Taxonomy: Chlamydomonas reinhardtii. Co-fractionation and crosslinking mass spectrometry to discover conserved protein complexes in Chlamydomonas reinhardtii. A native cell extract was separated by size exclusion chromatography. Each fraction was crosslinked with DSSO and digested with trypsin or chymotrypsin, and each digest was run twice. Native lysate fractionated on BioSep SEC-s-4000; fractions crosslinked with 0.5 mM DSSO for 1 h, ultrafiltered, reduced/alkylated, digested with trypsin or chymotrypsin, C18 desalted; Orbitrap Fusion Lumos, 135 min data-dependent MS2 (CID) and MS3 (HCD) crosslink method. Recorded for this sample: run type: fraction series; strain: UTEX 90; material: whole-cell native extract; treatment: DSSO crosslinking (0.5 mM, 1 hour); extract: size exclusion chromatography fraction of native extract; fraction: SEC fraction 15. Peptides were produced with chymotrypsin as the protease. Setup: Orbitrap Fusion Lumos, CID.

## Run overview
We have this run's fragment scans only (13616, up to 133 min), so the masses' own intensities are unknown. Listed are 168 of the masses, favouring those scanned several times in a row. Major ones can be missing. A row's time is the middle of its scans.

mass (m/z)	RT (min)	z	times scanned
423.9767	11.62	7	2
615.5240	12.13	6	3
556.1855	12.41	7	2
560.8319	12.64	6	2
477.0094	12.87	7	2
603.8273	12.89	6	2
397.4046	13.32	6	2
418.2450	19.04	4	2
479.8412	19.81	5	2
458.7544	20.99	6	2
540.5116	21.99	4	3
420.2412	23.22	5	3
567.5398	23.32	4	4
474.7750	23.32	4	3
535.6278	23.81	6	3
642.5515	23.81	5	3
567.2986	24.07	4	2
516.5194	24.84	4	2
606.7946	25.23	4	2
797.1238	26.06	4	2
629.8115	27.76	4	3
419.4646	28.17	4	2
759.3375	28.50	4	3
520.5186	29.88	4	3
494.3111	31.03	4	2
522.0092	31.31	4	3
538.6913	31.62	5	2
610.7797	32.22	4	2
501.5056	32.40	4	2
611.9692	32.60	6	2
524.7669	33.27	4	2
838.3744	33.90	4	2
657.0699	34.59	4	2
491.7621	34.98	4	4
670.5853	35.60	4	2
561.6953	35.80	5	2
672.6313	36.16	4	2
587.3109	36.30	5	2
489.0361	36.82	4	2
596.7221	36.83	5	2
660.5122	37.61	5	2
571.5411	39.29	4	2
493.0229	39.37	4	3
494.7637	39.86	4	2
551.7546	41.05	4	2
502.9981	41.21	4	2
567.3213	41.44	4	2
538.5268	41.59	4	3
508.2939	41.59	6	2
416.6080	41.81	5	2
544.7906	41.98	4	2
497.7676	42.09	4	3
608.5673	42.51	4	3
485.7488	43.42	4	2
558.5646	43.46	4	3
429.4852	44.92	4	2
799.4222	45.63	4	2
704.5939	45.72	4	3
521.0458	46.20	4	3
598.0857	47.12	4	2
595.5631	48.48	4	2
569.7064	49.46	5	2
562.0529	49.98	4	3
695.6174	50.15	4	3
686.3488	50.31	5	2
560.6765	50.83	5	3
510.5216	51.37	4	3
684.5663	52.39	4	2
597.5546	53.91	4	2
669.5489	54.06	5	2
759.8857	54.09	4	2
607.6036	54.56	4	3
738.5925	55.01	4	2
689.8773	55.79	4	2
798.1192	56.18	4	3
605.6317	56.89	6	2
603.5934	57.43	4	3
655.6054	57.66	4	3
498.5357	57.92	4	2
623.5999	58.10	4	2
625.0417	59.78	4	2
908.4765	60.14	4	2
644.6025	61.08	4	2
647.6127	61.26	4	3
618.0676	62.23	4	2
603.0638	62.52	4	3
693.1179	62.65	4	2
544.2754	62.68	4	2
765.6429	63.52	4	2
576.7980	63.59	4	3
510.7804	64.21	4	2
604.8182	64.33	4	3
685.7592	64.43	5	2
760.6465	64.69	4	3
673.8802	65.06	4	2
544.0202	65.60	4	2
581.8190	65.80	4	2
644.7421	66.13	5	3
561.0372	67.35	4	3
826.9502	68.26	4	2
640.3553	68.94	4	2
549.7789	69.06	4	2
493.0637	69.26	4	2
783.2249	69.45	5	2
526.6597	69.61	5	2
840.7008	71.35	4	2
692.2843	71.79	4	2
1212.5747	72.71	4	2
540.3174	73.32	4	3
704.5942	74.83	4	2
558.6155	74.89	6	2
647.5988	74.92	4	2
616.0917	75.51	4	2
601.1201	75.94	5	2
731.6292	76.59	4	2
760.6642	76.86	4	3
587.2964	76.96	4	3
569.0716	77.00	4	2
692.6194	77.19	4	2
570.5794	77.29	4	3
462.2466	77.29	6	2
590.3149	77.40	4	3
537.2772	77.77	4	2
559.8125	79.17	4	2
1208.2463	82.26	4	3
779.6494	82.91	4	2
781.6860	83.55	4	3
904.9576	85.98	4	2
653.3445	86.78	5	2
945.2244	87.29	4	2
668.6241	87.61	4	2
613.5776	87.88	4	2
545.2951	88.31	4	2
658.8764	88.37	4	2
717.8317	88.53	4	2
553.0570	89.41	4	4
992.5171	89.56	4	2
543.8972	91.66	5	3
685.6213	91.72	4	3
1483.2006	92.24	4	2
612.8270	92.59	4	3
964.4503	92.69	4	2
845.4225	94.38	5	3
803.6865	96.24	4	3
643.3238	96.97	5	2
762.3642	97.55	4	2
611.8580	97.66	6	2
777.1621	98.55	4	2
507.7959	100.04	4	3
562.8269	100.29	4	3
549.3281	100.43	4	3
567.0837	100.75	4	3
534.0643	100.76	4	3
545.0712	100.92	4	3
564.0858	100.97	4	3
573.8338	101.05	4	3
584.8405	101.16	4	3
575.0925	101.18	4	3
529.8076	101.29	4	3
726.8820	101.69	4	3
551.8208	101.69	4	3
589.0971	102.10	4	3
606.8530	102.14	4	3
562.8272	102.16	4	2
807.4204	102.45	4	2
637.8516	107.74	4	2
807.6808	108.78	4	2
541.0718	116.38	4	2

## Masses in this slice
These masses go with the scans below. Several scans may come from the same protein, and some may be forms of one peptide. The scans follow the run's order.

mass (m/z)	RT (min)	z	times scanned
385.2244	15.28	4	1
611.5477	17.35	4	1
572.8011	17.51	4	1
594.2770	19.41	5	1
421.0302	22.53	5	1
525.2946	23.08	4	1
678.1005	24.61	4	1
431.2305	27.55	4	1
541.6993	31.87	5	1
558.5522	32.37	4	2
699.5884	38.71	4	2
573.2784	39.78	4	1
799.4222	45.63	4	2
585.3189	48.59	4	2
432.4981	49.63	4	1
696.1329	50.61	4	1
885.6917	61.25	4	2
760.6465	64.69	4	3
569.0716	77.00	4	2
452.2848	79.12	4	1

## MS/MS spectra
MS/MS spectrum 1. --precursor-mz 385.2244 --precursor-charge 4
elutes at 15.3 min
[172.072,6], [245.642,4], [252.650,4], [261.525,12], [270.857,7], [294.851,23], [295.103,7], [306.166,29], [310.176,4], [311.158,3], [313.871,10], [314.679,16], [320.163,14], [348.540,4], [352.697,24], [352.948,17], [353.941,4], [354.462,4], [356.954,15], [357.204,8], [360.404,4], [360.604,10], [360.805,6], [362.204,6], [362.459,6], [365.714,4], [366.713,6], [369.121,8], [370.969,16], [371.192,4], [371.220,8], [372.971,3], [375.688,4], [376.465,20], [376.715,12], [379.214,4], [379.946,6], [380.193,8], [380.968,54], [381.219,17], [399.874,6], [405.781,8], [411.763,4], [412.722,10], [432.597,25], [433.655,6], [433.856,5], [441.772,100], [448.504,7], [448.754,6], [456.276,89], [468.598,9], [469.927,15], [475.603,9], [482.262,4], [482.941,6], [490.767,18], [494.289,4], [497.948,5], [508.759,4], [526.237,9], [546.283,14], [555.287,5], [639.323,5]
Proposed sequence: GNASRGLPGARRRGL
Match confidence: 0.75
Source protein: Transcription factor 25 (CHLRE_11g467639v5, A0A2K3D7J0), if the peptide is right
Fragment ions:
b2 172.072
y8^3 294.851
b7-NH3^2 320.163
y14^4 370.969
y14^4 iso1 371.220
parent-NH3^4 380.968
parent-NH3^4 iso1 381.219
y12^3 432.597
y8^2 441.772
y13^3 456.276
y14^3 494.289
b6-NH3 526.237
b7-NH3 639.323

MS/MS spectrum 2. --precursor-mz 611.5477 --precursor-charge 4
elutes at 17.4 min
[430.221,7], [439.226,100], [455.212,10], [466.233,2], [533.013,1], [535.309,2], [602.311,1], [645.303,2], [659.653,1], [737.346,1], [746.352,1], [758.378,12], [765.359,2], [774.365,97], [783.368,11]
Proposed sequence: no peptide assigned

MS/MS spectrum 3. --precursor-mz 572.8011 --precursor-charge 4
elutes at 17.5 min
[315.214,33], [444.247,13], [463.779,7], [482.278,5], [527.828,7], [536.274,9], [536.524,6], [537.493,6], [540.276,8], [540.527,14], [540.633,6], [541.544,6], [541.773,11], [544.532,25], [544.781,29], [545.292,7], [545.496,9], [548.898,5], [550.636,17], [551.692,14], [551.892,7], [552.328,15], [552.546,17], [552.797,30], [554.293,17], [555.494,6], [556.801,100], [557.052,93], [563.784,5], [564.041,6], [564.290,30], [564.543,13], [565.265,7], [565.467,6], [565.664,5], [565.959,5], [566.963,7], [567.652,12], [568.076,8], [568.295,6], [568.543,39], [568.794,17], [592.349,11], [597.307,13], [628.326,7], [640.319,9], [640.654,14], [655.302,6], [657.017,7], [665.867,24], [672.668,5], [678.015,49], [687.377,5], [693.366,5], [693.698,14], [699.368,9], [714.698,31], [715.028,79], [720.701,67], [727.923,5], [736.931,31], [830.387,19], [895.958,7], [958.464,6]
Proposed sequence: KQLEEC(cam)GLM(ox)EKAPEKGRRL
Match confidence: 0.99
Source protein: Small ribosomal subunit protein eS19 (CHLRE_02g106600v5, A8I403)
Fragment ions:
y5^2 315.214
y11^3 444.247
y8^2 463.779
y9^2 527.828
y14^3 554.293
parent-CH4SO^4 556.801
parent-CH4SO^4 iso1 557.052
parent-H2O^4 568.295
parent-NH3^4 568.543
parent-NH3^4 iso1 568.794
y10^2 592.349
y15^3 597.307
b5 628.326
y16^3 640.319
y16^3 iso1 640.654
y11^2 665.867
y17^3 678.015
y18^3 720.701
b14^2 830.387
b8 958.464

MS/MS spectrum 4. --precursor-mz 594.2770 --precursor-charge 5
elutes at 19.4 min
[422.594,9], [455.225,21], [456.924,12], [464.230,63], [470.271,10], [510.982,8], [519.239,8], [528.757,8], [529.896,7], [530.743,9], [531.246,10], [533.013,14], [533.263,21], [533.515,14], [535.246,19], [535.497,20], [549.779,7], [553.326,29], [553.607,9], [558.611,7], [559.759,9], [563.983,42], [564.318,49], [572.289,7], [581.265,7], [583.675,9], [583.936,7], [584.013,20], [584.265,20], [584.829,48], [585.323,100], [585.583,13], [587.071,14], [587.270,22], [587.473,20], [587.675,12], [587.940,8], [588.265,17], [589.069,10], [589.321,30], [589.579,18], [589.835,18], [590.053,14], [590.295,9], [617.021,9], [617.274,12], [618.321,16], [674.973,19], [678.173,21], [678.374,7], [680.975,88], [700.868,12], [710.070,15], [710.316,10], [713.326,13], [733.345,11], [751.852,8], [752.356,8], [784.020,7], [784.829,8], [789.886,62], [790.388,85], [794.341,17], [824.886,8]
Proposed sequence: QADIDRASHEHKDHGDVEPPDDSRQL
Match confidence: 0.60
Source protein: Dynein, 78 kDa intermediate chain, flagellar outer arm (ODA9, Q39578), if the peptide is right
Fragment ions:
y8-H2O^2 455.225
y8^2 464.230
y9^2 528.757
y5 618.321
b18^3 680.975
b19^3 713.326
y6 733.345
b13^2 752.356
b21^3 784.020

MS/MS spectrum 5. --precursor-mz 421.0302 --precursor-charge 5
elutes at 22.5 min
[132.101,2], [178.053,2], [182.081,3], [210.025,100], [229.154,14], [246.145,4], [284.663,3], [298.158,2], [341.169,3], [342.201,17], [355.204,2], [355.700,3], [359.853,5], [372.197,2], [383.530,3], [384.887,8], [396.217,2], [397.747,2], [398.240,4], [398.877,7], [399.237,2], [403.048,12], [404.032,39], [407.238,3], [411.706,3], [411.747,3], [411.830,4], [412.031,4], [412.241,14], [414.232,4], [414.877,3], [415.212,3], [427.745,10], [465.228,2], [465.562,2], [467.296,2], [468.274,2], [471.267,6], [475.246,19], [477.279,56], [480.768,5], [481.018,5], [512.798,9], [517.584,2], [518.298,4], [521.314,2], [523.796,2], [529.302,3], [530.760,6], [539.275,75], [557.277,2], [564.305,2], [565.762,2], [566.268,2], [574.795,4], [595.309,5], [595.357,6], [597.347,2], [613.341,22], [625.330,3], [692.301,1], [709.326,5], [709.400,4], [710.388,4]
Proposed sequence: GGRNIKVEVAQARAPRESY
Match confidence: 0.90
Source protein: RRM domain-containing protein (CHLRE_06g275100v5, A0A2K3DNK6)
Fragment ions:
y1 182.081
b10^3 342.201
y9^3 359.853
y10^3 383.530
b11^3 384.887
b8^2 427.745
b9-H2O^2 468.274
y8^2 475.246
b9^2 477.279
b10^2 512.798
y9-NH3^2 530.760
y9^2 539.275
y10^2 574.795

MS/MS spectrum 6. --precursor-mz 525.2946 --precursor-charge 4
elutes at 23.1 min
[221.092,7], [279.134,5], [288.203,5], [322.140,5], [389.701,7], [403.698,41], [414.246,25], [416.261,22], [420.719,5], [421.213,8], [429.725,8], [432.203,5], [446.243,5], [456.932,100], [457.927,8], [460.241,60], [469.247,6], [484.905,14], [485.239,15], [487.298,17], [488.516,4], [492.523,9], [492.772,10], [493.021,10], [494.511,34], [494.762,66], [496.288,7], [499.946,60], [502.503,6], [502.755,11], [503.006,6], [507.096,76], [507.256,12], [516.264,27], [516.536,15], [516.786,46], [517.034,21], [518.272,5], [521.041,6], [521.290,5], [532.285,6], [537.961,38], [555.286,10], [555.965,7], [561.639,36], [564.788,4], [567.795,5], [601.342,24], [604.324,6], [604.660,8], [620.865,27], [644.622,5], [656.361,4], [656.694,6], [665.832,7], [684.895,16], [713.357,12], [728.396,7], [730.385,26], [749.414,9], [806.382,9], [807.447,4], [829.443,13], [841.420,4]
Proposed sequence: RRRNKSLESLQENAQRL
Match confidence: 0.90
Source protein: 60S ribosomal protein L13 (CHLRE_14g630100v5, A8IUV7)
Fragment ions:
y2 288.203
b10^3 414.246
y3 416.261
y7-H2O^2 420.719
y7-NH3^2 421.213
y7^2 429.725
b11^3 456.932
int(LQEN) 485.239
y4 487.298
b12^3 499.946
parent-NH3^4 521.041
parent-NH3^4 iso1 521.290
b13^3 537.961
b14^3 561.639
y5 601.342
b15^3 604.324
b15^3 iso1 604.660
b10^2 620.865
b16^3 656.361
b16^3 iso1 656.694
b11^2 684.895
y6-NH3 713.357
y6 730.385
b12^2 749.414
y7-NH3 841.420

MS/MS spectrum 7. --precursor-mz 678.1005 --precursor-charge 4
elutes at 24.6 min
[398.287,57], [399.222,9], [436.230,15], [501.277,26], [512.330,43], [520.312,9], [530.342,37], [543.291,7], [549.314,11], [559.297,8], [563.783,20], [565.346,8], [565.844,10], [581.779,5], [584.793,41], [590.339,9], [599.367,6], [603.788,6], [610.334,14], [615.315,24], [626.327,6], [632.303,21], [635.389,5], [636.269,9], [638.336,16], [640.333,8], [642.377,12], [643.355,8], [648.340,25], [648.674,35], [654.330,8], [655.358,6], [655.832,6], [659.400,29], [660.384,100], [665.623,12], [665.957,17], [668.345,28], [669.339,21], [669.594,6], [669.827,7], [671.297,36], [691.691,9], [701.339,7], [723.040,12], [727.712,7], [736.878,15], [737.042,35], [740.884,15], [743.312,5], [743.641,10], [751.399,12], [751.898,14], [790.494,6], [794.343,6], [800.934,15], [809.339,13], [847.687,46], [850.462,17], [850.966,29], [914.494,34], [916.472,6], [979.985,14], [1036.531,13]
Proposed sequence: SAVREERKASDGSVPGFGQLHPRTQ
Match confidence: 0.90
Source protein: Protoporphyrinogen oxidase (Ppx1, Q9T0P9)
Fragment ions:
y4 501.277
b5 543.291
b11^2 615.315
y5 638.336
y20^3 723.040
b14^2 736.878
b21^3 737.042
y14^2 740.884
b19^2 979.985
b20^2 1036.531

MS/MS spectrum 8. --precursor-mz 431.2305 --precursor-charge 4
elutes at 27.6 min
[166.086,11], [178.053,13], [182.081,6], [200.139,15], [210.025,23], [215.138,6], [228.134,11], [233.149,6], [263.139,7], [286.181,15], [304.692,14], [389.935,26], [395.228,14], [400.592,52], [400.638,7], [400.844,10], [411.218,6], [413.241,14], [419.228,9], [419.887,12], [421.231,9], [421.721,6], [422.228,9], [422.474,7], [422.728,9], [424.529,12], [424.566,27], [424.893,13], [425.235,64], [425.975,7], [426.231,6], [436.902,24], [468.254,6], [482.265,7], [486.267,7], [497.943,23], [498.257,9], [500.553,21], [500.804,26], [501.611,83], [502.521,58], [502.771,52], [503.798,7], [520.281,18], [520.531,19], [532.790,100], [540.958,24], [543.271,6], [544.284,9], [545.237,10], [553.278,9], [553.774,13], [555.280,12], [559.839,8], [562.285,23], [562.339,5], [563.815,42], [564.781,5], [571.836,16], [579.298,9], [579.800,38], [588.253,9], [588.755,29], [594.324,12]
Proposed sequence: TERVIQEEESKKVF
Match confidence: 0.60
Source protein: ATP-dependent Clp protease proteolytic subunit (clpP, P42380), if the peptide is right
Fragment ions:
y1 166.086
y5^2 304.692
b4-H2O 468.254
b4 486.267
y12^3 497.943
y8^2 498.257
y13^3 540.958
y9-H2O^2 553.278
y9-NH3^2 553.774
y9^2 562.285

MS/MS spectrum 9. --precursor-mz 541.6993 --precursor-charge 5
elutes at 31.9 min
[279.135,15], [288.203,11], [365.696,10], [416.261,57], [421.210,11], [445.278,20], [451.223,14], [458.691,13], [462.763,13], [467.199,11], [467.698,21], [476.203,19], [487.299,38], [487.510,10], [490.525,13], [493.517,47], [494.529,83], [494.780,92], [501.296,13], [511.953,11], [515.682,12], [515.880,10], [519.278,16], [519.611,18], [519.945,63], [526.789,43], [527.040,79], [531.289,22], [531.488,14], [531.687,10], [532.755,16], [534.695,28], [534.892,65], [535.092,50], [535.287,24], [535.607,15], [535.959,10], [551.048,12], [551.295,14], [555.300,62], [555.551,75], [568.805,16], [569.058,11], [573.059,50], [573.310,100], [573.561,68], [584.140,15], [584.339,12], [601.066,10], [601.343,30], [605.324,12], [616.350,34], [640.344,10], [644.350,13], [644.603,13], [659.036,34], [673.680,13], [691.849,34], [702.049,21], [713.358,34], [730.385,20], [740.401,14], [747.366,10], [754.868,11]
Relative to scan 6, the neutral mass is about 606.31 Da heavier. Shared peaks include that scan's y2, y3, y4, y5 and y6. Shifted by that mass, divided by the ion's charge: scan 6's b10^3 to 616.350 (b16^3 here), b11^3 to 659.036 (b17^3 here), b12^3 to 702.049 (b18^3 here).
Proposed sequence: GIAIDHRRRNKSLESLQENAQRL
Match confidence: 0.90
Source protein: 60S ribosomal protein L13 (CHLRE_14g630100v5, A8IUV7)
Fragment ions:
y2 288.203
y6^2 365.696
y3 416.261
y7-NH3^2 421.210
y4 487.299
y5 601.343
b16^3 616.350
b17^3 659.036
b18^3 702.049
y6-NH3 713.358
y6 730.385

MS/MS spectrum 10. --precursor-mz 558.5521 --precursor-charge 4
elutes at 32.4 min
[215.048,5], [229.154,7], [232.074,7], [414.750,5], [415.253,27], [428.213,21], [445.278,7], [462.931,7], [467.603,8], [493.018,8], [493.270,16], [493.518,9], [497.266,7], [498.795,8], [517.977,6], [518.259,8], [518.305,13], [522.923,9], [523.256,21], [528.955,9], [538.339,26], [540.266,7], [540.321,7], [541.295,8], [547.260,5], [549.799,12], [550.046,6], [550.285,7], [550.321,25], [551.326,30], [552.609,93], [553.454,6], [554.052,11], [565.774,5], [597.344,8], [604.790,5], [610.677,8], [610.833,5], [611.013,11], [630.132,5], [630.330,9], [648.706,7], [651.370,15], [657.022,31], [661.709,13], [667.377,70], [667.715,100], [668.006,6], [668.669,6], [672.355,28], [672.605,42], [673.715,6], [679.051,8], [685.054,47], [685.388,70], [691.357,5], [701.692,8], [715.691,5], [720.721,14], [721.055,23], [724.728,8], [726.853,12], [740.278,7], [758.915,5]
Proposed sequence: AC(cam)GLVSKDALDKKIGKAPVTC(cam)
Match confidence: 0.35
Source protein: TNase-like domain-containing protein (CHLRE_01g048150v5, A0A2K3E7W0), if the peptide is right
Fragment ions:
b2 232.074
y13^3 467.603
y5 547.260
y10^2 551.326
parent-H2O^4 554.052
b11^2 565.774
y17^3 610.677
y17^3 iso1 611.013
b19^3 651.370
y19^3 667.377
y19^3 iso1 667.715
b20^3 685.054
b20^3 iso1 685.388
y20^3 720.721
y20^3 iso1 721.055

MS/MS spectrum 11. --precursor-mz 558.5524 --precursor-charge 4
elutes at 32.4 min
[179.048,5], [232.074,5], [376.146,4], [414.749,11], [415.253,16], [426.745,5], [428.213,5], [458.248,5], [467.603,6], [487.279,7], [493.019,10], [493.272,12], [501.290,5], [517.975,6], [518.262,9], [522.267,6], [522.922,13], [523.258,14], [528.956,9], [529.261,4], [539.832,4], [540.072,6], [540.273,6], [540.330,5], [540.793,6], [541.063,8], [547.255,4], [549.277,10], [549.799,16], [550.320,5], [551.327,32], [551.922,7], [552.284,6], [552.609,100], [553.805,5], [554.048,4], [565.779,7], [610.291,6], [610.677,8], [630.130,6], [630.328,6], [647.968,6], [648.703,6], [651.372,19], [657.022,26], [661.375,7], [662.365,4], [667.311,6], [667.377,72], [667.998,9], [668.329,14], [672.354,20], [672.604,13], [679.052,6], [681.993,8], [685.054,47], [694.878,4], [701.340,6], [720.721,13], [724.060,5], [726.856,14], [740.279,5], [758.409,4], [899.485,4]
Proposed sequence: AC(cam)GLVSKDALDKKIGKAPVTC(cam)
Match confidence: 0.99
Source protein: TNase-like domain-containing protein (CHLRE_01g048150v5, A0A2K3E7W0)
Fragment ions:
y1 179.048
b2 232.074
y13^3 467.603
y9^2 487.279
y20^4 540.793
y5 547.255
y10^2 551.327
parent-H2O^4 554.048
b11^2 565.779
y17^3 610.677
b19^3 651.372
y19^3 667.377
b20^3 685.054
y20^3 720.721
y14^2 758.409

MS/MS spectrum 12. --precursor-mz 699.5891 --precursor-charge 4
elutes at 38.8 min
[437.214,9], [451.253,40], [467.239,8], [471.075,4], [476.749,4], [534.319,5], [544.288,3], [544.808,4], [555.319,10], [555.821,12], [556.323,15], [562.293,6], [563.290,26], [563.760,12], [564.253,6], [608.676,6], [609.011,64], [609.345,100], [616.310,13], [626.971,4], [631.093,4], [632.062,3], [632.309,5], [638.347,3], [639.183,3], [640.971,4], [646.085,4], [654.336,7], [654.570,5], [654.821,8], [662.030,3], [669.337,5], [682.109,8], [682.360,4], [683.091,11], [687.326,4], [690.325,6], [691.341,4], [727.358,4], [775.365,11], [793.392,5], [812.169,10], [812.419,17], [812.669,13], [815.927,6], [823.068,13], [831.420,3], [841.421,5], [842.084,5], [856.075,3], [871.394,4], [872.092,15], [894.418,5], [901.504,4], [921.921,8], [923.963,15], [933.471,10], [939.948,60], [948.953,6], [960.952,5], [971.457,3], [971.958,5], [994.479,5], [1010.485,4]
Proposed sequence: LDKVHMEVTSAM(ox)PHEAQVPEC(cam)EKL as its M+1 isotope
Match confidence: 0.40
Source protein: Apple domain-containing protein (CHLRE_09g397623v5, A0A2K3DEP4), if the peptide is right
Fragment ions:
b8^2 476.749
b17^3 640.971
y6 775.365
y22^3 856.075
y15^2 871.394
y23^3 894.418
y16^2 921.921
b17^2 960.952
y17^2 971.457
y17^2 iso1 971.958
b18^2 1010.485

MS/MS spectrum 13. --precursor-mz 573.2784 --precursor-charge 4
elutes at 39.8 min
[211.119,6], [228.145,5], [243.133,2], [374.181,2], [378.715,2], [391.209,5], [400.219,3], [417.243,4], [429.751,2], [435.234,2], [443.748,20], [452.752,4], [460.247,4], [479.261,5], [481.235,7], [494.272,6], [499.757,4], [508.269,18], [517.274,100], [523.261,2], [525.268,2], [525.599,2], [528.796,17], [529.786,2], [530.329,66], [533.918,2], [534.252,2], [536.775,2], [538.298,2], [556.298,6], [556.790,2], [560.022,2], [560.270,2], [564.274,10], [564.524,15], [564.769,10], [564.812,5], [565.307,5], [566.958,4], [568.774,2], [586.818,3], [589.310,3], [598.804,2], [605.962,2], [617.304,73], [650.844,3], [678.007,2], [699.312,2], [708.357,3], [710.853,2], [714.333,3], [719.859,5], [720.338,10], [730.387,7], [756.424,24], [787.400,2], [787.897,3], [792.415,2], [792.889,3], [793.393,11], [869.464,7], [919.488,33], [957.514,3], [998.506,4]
Proposed sequence: AHVDFESADQAQKATSKAGSEL
Match confidence: 0.60
Source protein: RRM domain-containing protein (CHLRE_06g275100v5, A0A2K3DNK6), if the peptide is right
Fragment ions:
y2-H2O 243.133
b15^3 533.918
b15^3 iso1 534.252
parent-H2O^4 568.774
y12-H2O^2 586.818
y13-H2O^2 650.844
b6 699.312
y14-H2O^2 708.357
b13^2 714.333
b21^3 720.338
y16-H2O^2 787.400
y16-NH3^2 787.897
y8 792.415

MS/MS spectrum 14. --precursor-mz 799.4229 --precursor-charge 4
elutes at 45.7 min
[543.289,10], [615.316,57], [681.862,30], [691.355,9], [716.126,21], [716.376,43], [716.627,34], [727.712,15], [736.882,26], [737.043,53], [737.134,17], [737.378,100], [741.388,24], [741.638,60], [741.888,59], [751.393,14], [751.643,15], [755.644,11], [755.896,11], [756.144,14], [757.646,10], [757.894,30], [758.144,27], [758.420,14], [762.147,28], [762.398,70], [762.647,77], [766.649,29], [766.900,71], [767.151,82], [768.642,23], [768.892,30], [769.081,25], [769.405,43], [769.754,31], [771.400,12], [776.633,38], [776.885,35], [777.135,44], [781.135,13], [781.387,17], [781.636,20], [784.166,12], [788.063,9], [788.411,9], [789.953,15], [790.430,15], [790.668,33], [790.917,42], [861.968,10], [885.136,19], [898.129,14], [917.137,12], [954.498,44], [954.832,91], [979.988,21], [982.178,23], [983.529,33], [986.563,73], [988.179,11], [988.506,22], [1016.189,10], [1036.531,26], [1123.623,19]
Against scan 7, this peptide measures about 485.29 Da heavier. The peaks in common include scan 7's b5, b11^2, b14^2, b19^2, b20^2 and b21^3. Shifted by that mass, divided by the ion's charge: that scan's y4 to 986.563 (y9 here), y5 to 1123.623 (y10 here), y14^2 to 983.529 (y19^2 here).
Proposed sequence: SAVREERKASDGSVPGFGQLHPRTQGITTL
Match confidence: 0.90
Source protein: Protoporphyrinogen oxidase (Ppx1, Q9T0P9)
Fragment ions:
b5 543.289
b11^2 615.316
b20^3 691.355
b14^2 736.882
b21^3 737.043
b21^3 iso1 737.378
b15-NH3^2 776.885
y16^2 861.968
b27^3 954.498
b27^3 iso1 954.832
b19^2 979.988
y19^2 983.529
y9 986.563
b28^3 988.179
b28^3 iso1 988.506
b20^2 1036.531
y10 1123.623

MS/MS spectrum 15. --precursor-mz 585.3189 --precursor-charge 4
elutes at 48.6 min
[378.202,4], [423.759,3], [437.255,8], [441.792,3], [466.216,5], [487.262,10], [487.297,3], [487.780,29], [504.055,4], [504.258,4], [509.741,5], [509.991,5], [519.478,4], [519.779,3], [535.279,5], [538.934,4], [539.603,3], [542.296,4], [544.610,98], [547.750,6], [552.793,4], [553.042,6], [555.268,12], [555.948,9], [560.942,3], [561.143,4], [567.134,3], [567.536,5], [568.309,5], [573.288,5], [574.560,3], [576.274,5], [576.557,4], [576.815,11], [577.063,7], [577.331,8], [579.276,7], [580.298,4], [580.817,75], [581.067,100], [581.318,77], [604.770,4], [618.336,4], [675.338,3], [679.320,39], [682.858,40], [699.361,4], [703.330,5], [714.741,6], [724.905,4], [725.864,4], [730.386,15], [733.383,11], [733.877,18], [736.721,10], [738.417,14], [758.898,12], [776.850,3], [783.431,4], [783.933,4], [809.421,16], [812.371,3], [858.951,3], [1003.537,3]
Proposed sequence: NVRVLPGHTPGQVVEHMQRAL
Match confidence: 0.90
Source protein: Peptidase M20 dimerisation domain-containing protein (CHLRE_12g508500v5, A8IKB4)
Fragment ions:
y6^2 378.202
b8^2 437.255
y4 487.297
b9^2 487.780
parent-H2O^4 580.817
parent-NH3^4 581.067
parent-NH3^4 iso1 581.318
y5 618.336
y12^2 682.858
y13^2 733.383
b15-H2O^2 783.431
b15-H2O^2 iso1 783.933

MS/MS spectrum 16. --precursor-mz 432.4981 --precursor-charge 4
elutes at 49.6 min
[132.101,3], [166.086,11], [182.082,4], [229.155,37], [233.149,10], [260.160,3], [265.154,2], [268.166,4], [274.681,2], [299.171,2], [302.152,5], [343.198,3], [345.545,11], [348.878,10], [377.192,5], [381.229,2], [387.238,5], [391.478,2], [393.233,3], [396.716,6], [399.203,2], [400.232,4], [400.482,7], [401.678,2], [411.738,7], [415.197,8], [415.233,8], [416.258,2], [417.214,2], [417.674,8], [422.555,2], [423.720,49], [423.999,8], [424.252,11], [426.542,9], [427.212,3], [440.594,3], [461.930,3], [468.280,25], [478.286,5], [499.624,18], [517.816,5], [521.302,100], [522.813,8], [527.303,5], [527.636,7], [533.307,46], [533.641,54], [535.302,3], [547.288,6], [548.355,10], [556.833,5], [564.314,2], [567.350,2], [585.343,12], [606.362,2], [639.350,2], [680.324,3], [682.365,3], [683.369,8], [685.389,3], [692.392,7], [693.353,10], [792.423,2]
Proposed sequence: RQQRPGVLVERLEF
Match confidence: 0.95
Source protein: Bms1-type G domain-containing protein (CHLRE_16g673700v5, A0A2K3CVJ5)
Fragment ions:
y1 166.086
b9^3 345.545
y6^2 396.716
b7^2 411.738
b11^3 440.594
b8^2 468.280
b12^3 478.286
b9^2 517.816
b13^3 521.302
y4-NH3 547.288
y4 564.314
y5 693.353
y6 792.423

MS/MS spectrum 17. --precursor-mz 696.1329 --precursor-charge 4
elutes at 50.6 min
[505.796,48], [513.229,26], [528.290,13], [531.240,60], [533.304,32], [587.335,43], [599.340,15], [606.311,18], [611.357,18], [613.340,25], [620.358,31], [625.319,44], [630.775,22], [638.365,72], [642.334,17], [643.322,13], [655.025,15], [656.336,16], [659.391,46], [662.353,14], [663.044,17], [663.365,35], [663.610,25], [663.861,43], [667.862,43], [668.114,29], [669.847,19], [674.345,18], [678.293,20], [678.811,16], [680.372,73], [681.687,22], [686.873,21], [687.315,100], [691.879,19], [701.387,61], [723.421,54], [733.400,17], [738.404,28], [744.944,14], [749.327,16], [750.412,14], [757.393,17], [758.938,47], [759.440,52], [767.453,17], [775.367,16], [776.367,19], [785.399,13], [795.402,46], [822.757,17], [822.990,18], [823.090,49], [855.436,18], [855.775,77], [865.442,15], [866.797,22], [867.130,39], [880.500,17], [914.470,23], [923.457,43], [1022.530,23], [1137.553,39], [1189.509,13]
Proposed sequence: VAAARQRSGLPPIQAKDVQDFGTSRL
Match confidence: 0.90
Source protein: Uncharacterized protein (CHLRE_09g387949v5, A8J135)
Fragment ions:
b10^2 505.796
y5 533.304
b17^3 587.335
b18^3 620.358
b13^2 659.391
b19^3 663.044
y6 680.372
parent-NH3^4 691.879
b20^3 701.387
b14^2 723.421
b21^3 750.412
b15^2 758.938
b15^2 iso1 759.440
y7 795.402
b16^2 822.990
b17^2 880.500
y8 923.457
y9 1022.530
y10 1137.553

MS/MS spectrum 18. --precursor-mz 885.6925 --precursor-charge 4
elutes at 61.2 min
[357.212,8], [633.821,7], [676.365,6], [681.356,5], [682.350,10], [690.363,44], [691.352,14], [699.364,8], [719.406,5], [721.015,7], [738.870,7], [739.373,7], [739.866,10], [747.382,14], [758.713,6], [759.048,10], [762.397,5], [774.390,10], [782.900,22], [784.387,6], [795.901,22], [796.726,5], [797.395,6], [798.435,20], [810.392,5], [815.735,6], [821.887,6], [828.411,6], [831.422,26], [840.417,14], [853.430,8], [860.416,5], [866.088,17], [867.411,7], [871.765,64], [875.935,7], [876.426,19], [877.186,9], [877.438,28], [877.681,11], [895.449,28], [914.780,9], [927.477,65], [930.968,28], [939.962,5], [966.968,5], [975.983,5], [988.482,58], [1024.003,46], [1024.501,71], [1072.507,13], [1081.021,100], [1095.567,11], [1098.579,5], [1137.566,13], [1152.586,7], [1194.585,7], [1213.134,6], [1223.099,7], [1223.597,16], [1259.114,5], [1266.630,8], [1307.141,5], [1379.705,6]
Proposed sequence: VKLENDVEPAGNLNADAQATNLQEAERQRQAF
Match confidence: 0.90
Source protein: Uncharacterized protein (CHLRE_16g666550v5, A8JF62)
Fragment ions:
b12^2 633.821
b6-H2O 681.356
b13^2 690.363
b6 699.364
y19^3 721.015
b14-NH3^2 738.870
b14-NH3^2 iso1 739.373
b14^2 747.382
y20^3 758.713
y20^3 iso1 759.048
b15-NH3^2 774.390
b15^2 782.900
y13^2 795.901
y21^3 796.726
b7 798.435
y22^3 815.735
y14^2 831.422
b16^2 840.417
b17-NH3^2 867.411
y24^3 871.765
b17^2 875.935
y15^2 895.449
y25^3 914.780
b8 927.477
y16^2 930.968
b18^2 939.962
b19-NH3^2 966.968
y17^2 988.482
y18^2 1024.003
y18^2 iso1 1024.501
y19-NH3^2 1072.507
y19^2 1081.021
b10 1095.567
y20^2 1137.566
b11 1152.586
y21^2 1194.585
y22^2 1223.099
y22^2 iso1 1223.597
b24-H2O^2 1259.114
b12 1266.630
y24^2 1307.141
b13 1379.705

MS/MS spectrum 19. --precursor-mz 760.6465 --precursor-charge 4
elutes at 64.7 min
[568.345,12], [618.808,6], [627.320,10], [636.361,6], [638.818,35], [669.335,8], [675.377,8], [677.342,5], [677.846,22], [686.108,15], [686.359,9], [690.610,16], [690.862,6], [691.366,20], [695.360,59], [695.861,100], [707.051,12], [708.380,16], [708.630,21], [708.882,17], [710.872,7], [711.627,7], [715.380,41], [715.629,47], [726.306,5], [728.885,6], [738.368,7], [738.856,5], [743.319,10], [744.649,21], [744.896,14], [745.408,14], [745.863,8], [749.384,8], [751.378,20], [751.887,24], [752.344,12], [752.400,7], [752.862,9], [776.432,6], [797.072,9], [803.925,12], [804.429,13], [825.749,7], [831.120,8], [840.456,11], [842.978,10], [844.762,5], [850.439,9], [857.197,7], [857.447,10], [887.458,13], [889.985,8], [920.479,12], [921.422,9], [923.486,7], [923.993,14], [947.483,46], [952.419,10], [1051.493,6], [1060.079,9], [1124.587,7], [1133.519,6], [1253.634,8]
Proposed sequence: AKSM(ox)DTSLAPDKVELATISRDAASGKVVY
Match confidence: 0.90
Source protein: Proteasome subunit alpha type (CHLRE_10g418100v5, A8ID63)
Fragment ions:
y18^3 636.361
y20^3 707.051
y14-NH3^2 710.872
parent-CH4SO^4 744.649
parent-CH4SO^4 iso1 744.896
b21^3 749.384
y8-H2O 776.432
b24^3 825.749
y24^3 831.120
y16^2 840.456
b25^3 844.762
b26^3 887.458
y17^2 889.985
b27^3 920.479
b9 921.422
y27^3 947.483
y20^2 1060.079
b11 1133.519

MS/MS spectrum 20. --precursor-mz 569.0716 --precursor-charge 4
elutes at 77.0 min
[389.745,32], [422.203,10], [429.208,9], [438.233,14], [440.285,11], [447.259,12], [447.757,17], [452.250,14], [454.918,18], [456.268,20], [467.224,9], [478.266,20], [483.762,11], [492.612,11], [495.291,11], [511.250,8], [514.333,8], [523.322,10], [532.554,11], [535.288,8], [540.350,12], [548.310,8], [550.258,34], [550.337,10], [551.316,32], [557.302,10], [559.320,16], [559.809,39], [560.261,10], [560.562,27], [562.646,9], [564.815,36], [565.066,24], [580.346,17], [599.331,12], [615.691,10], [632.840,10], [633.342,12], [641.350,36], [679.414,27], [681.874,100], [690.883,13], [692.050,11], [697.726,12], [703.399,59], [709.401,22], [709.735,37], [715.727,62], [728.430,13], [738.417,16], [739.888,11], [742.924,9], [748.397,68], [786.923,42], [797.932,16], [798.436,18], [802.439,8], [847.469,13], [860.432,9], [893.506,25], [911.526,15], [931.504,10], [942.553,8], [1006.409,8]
Proposed sequence: KANDKIQLPSWVDVVKTGKF
Match confidence: 0.99
Source protein: Small ribosomal subunit protein eS19 (CHLRE_02g106600v5, A8I403)
Fragment ions:
y7^2 389.745
b4 429.208
y8^2 447.259
b8-NH3^2 447.757
y4 452.250
y12^3 454.918
b8^2 456.268
y13^3 492.612
b10^2 548.310
b5 557.302
parent-NH3^4 564.815
parent-NH3^4 iso1 565.066
y5 580.346
y16^3 615.691
b11-NH3^2 632.840
y11^2 633.342
b11^2 641.350
y6 679.414
y12^2 681.874
b12^2 690.883
y18^3 692.050
b19^3 703.399
y19^3 715.727
y13^2 738.417
b13-NH3^2 739.888
b13^2 748.397
b14^2 797.932
b14^2 iso1 798.436
y14^2 802.439
b15^2 847.469
y8 893.506
b8 911.526

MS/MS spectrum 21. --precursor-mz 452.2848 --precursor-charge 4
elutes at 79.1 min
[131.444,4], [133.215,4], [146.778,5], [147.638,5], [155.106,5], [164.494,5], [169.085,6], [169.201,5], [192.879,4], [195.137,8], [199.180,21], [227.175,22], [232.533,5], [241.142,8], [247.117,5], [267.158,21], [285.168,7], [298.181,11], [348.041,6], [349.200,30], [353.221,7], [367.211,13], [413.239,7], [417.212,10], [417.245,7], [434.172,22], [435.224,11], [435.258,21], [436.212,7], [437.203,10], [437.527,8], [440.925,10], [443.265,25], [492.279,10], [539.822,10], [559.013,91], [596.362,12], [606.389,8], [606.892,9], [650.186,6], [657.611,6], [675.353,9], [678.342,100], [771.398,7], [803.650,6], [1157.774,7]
Proposed sequence: KPQIQNLKGAIEKLLI
Match confidence: 0.90
Source protein: Ribosomal protein eL8/eL30/eS12/Gadd45 domain-containing protein (CHLRE_06g249250v5, A0A2K3DLU5)
Fragment ions:
y2-H2O 227.175
b5^2 298.181
b12^3 440.925
b10^2 539.822
b15^3 559.013
b11^2 596.362
y11^2 606.389
y11^2 iso1 606.892

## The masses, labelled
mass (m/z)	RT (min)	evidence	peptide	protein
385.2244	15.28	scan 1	GNASRGLPGARRRGL (uncertain)	Transcription factor 25 (A0A2K3D7J0), if the peptide is right
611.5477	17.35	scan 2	unknown	-
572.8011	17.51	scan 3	KQLEEC(cam)GLM(ox)EKAPEKGRRL	Small ribosomal subunit protein eS19 (A8I403)
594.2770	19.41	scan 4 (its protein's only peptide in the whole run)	QADIDRASHEHKDHGDVEPPDDSRQL (uncertain)	ODA9, if the peptide is right (rests on one peptide)
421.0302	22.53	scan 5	GGRNIKVEVAQARAPRESY	RRM domain-containing protein (A0A2K3DNK6)
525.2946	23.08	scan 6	RRRNKSLESLQENAQRL	60S ribosomal protein L13 (A8IUV7)
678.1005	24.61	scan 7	SAVREERKASDGSVPGFGQLHPRTQ	Ppx1
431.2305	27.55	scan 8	TERVIQEEESKKVF (uncertain)	clpP, if the peptide is right
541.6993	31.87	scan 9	GIAIDHRRRNKSLESLQENAQRL	60S ribosomal protein L13 (A8IUV7)
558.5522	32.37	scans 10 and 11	AC(cam)GLVSKDALDKKIGKAPVTC(cam)	TNase-like domain-containing protein (A0A2K3E7W0)
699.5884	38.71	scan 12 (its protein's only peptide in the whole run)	LDKVHMEVTSAM(ox)PHEAQVPEC(cam)EKL as its M+1 isotope (only a guess)	Apple domain-containing protein (A0A2K3DEP4), if the peptide is right (rests on one peptide)
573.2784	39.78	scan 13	AHVDFESADQAQKATSKAGSEL (uncertain)	RRM domain-containing protein (A0A2K3DNK6), if the peptide is right
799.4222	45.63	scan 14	SAVREERKASDGSVPGFGQLHPRTQGITTL	Ppx1
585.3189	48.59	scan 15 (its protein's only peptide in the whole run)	NVRVLPGHTPGQVVEHMQRAL	Peptidase M20 dimerisation domain-containing protein (A8IKB4) (rests on one peptide)
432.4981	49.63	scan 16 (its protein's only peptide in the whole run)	RQQRPGVLVERLEF	Bms1-type G domain-containing protein (A0A2K3CVJ5) (rests on one peptide)
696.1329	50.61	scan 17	VAAARQRSGLPPIQAKDVQDFGTSRL	Uncharacterized protein (A8J135)
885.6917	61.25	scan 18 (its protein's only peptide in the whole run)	VKLENDVEPAGNLNADAQATNLQEAERQRQAF	Uncharacterized protein (A8JF62) (rests on one peptide)
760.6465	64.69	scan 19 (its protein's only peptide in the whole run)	AKSM(ox)DTSLAPDKVELATISRDAASGKVVY	Proteasome subunit alpha type (A8ID63) (rests on one peptide)
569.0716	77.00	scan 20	KANDKIQLPSWVDVVKTGKF	Small ribosomal subunit protein eS19 (A8I403)
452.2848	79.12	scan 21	KPQIQNLKGAIEKLLI	Ribosomal protein eL8/eL30/eS12/Gadd45 domain-containing protein (A0A2K3DLU5)

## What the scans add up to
- Scans 3 and 20: 2 peptides of Small ribosomal subunit protein eS19 (CHLRE_02g106600v5, A8I403). These scans cover residues 26-45 and 109-127 of its 150 residues.
- Scans 6 and 9: 2 peptides of 60S ribosomal protein L13 (CHLRE_14g630100v5, A8IUV7). These scans cover residues 94-116 of its 218 residues.
- Scans 7 and 14: 2 peptides of Protoporphyrinogen oxidase (Ppx1, Q9T0P9). These scans cover residues 399-428 of its 563 residues.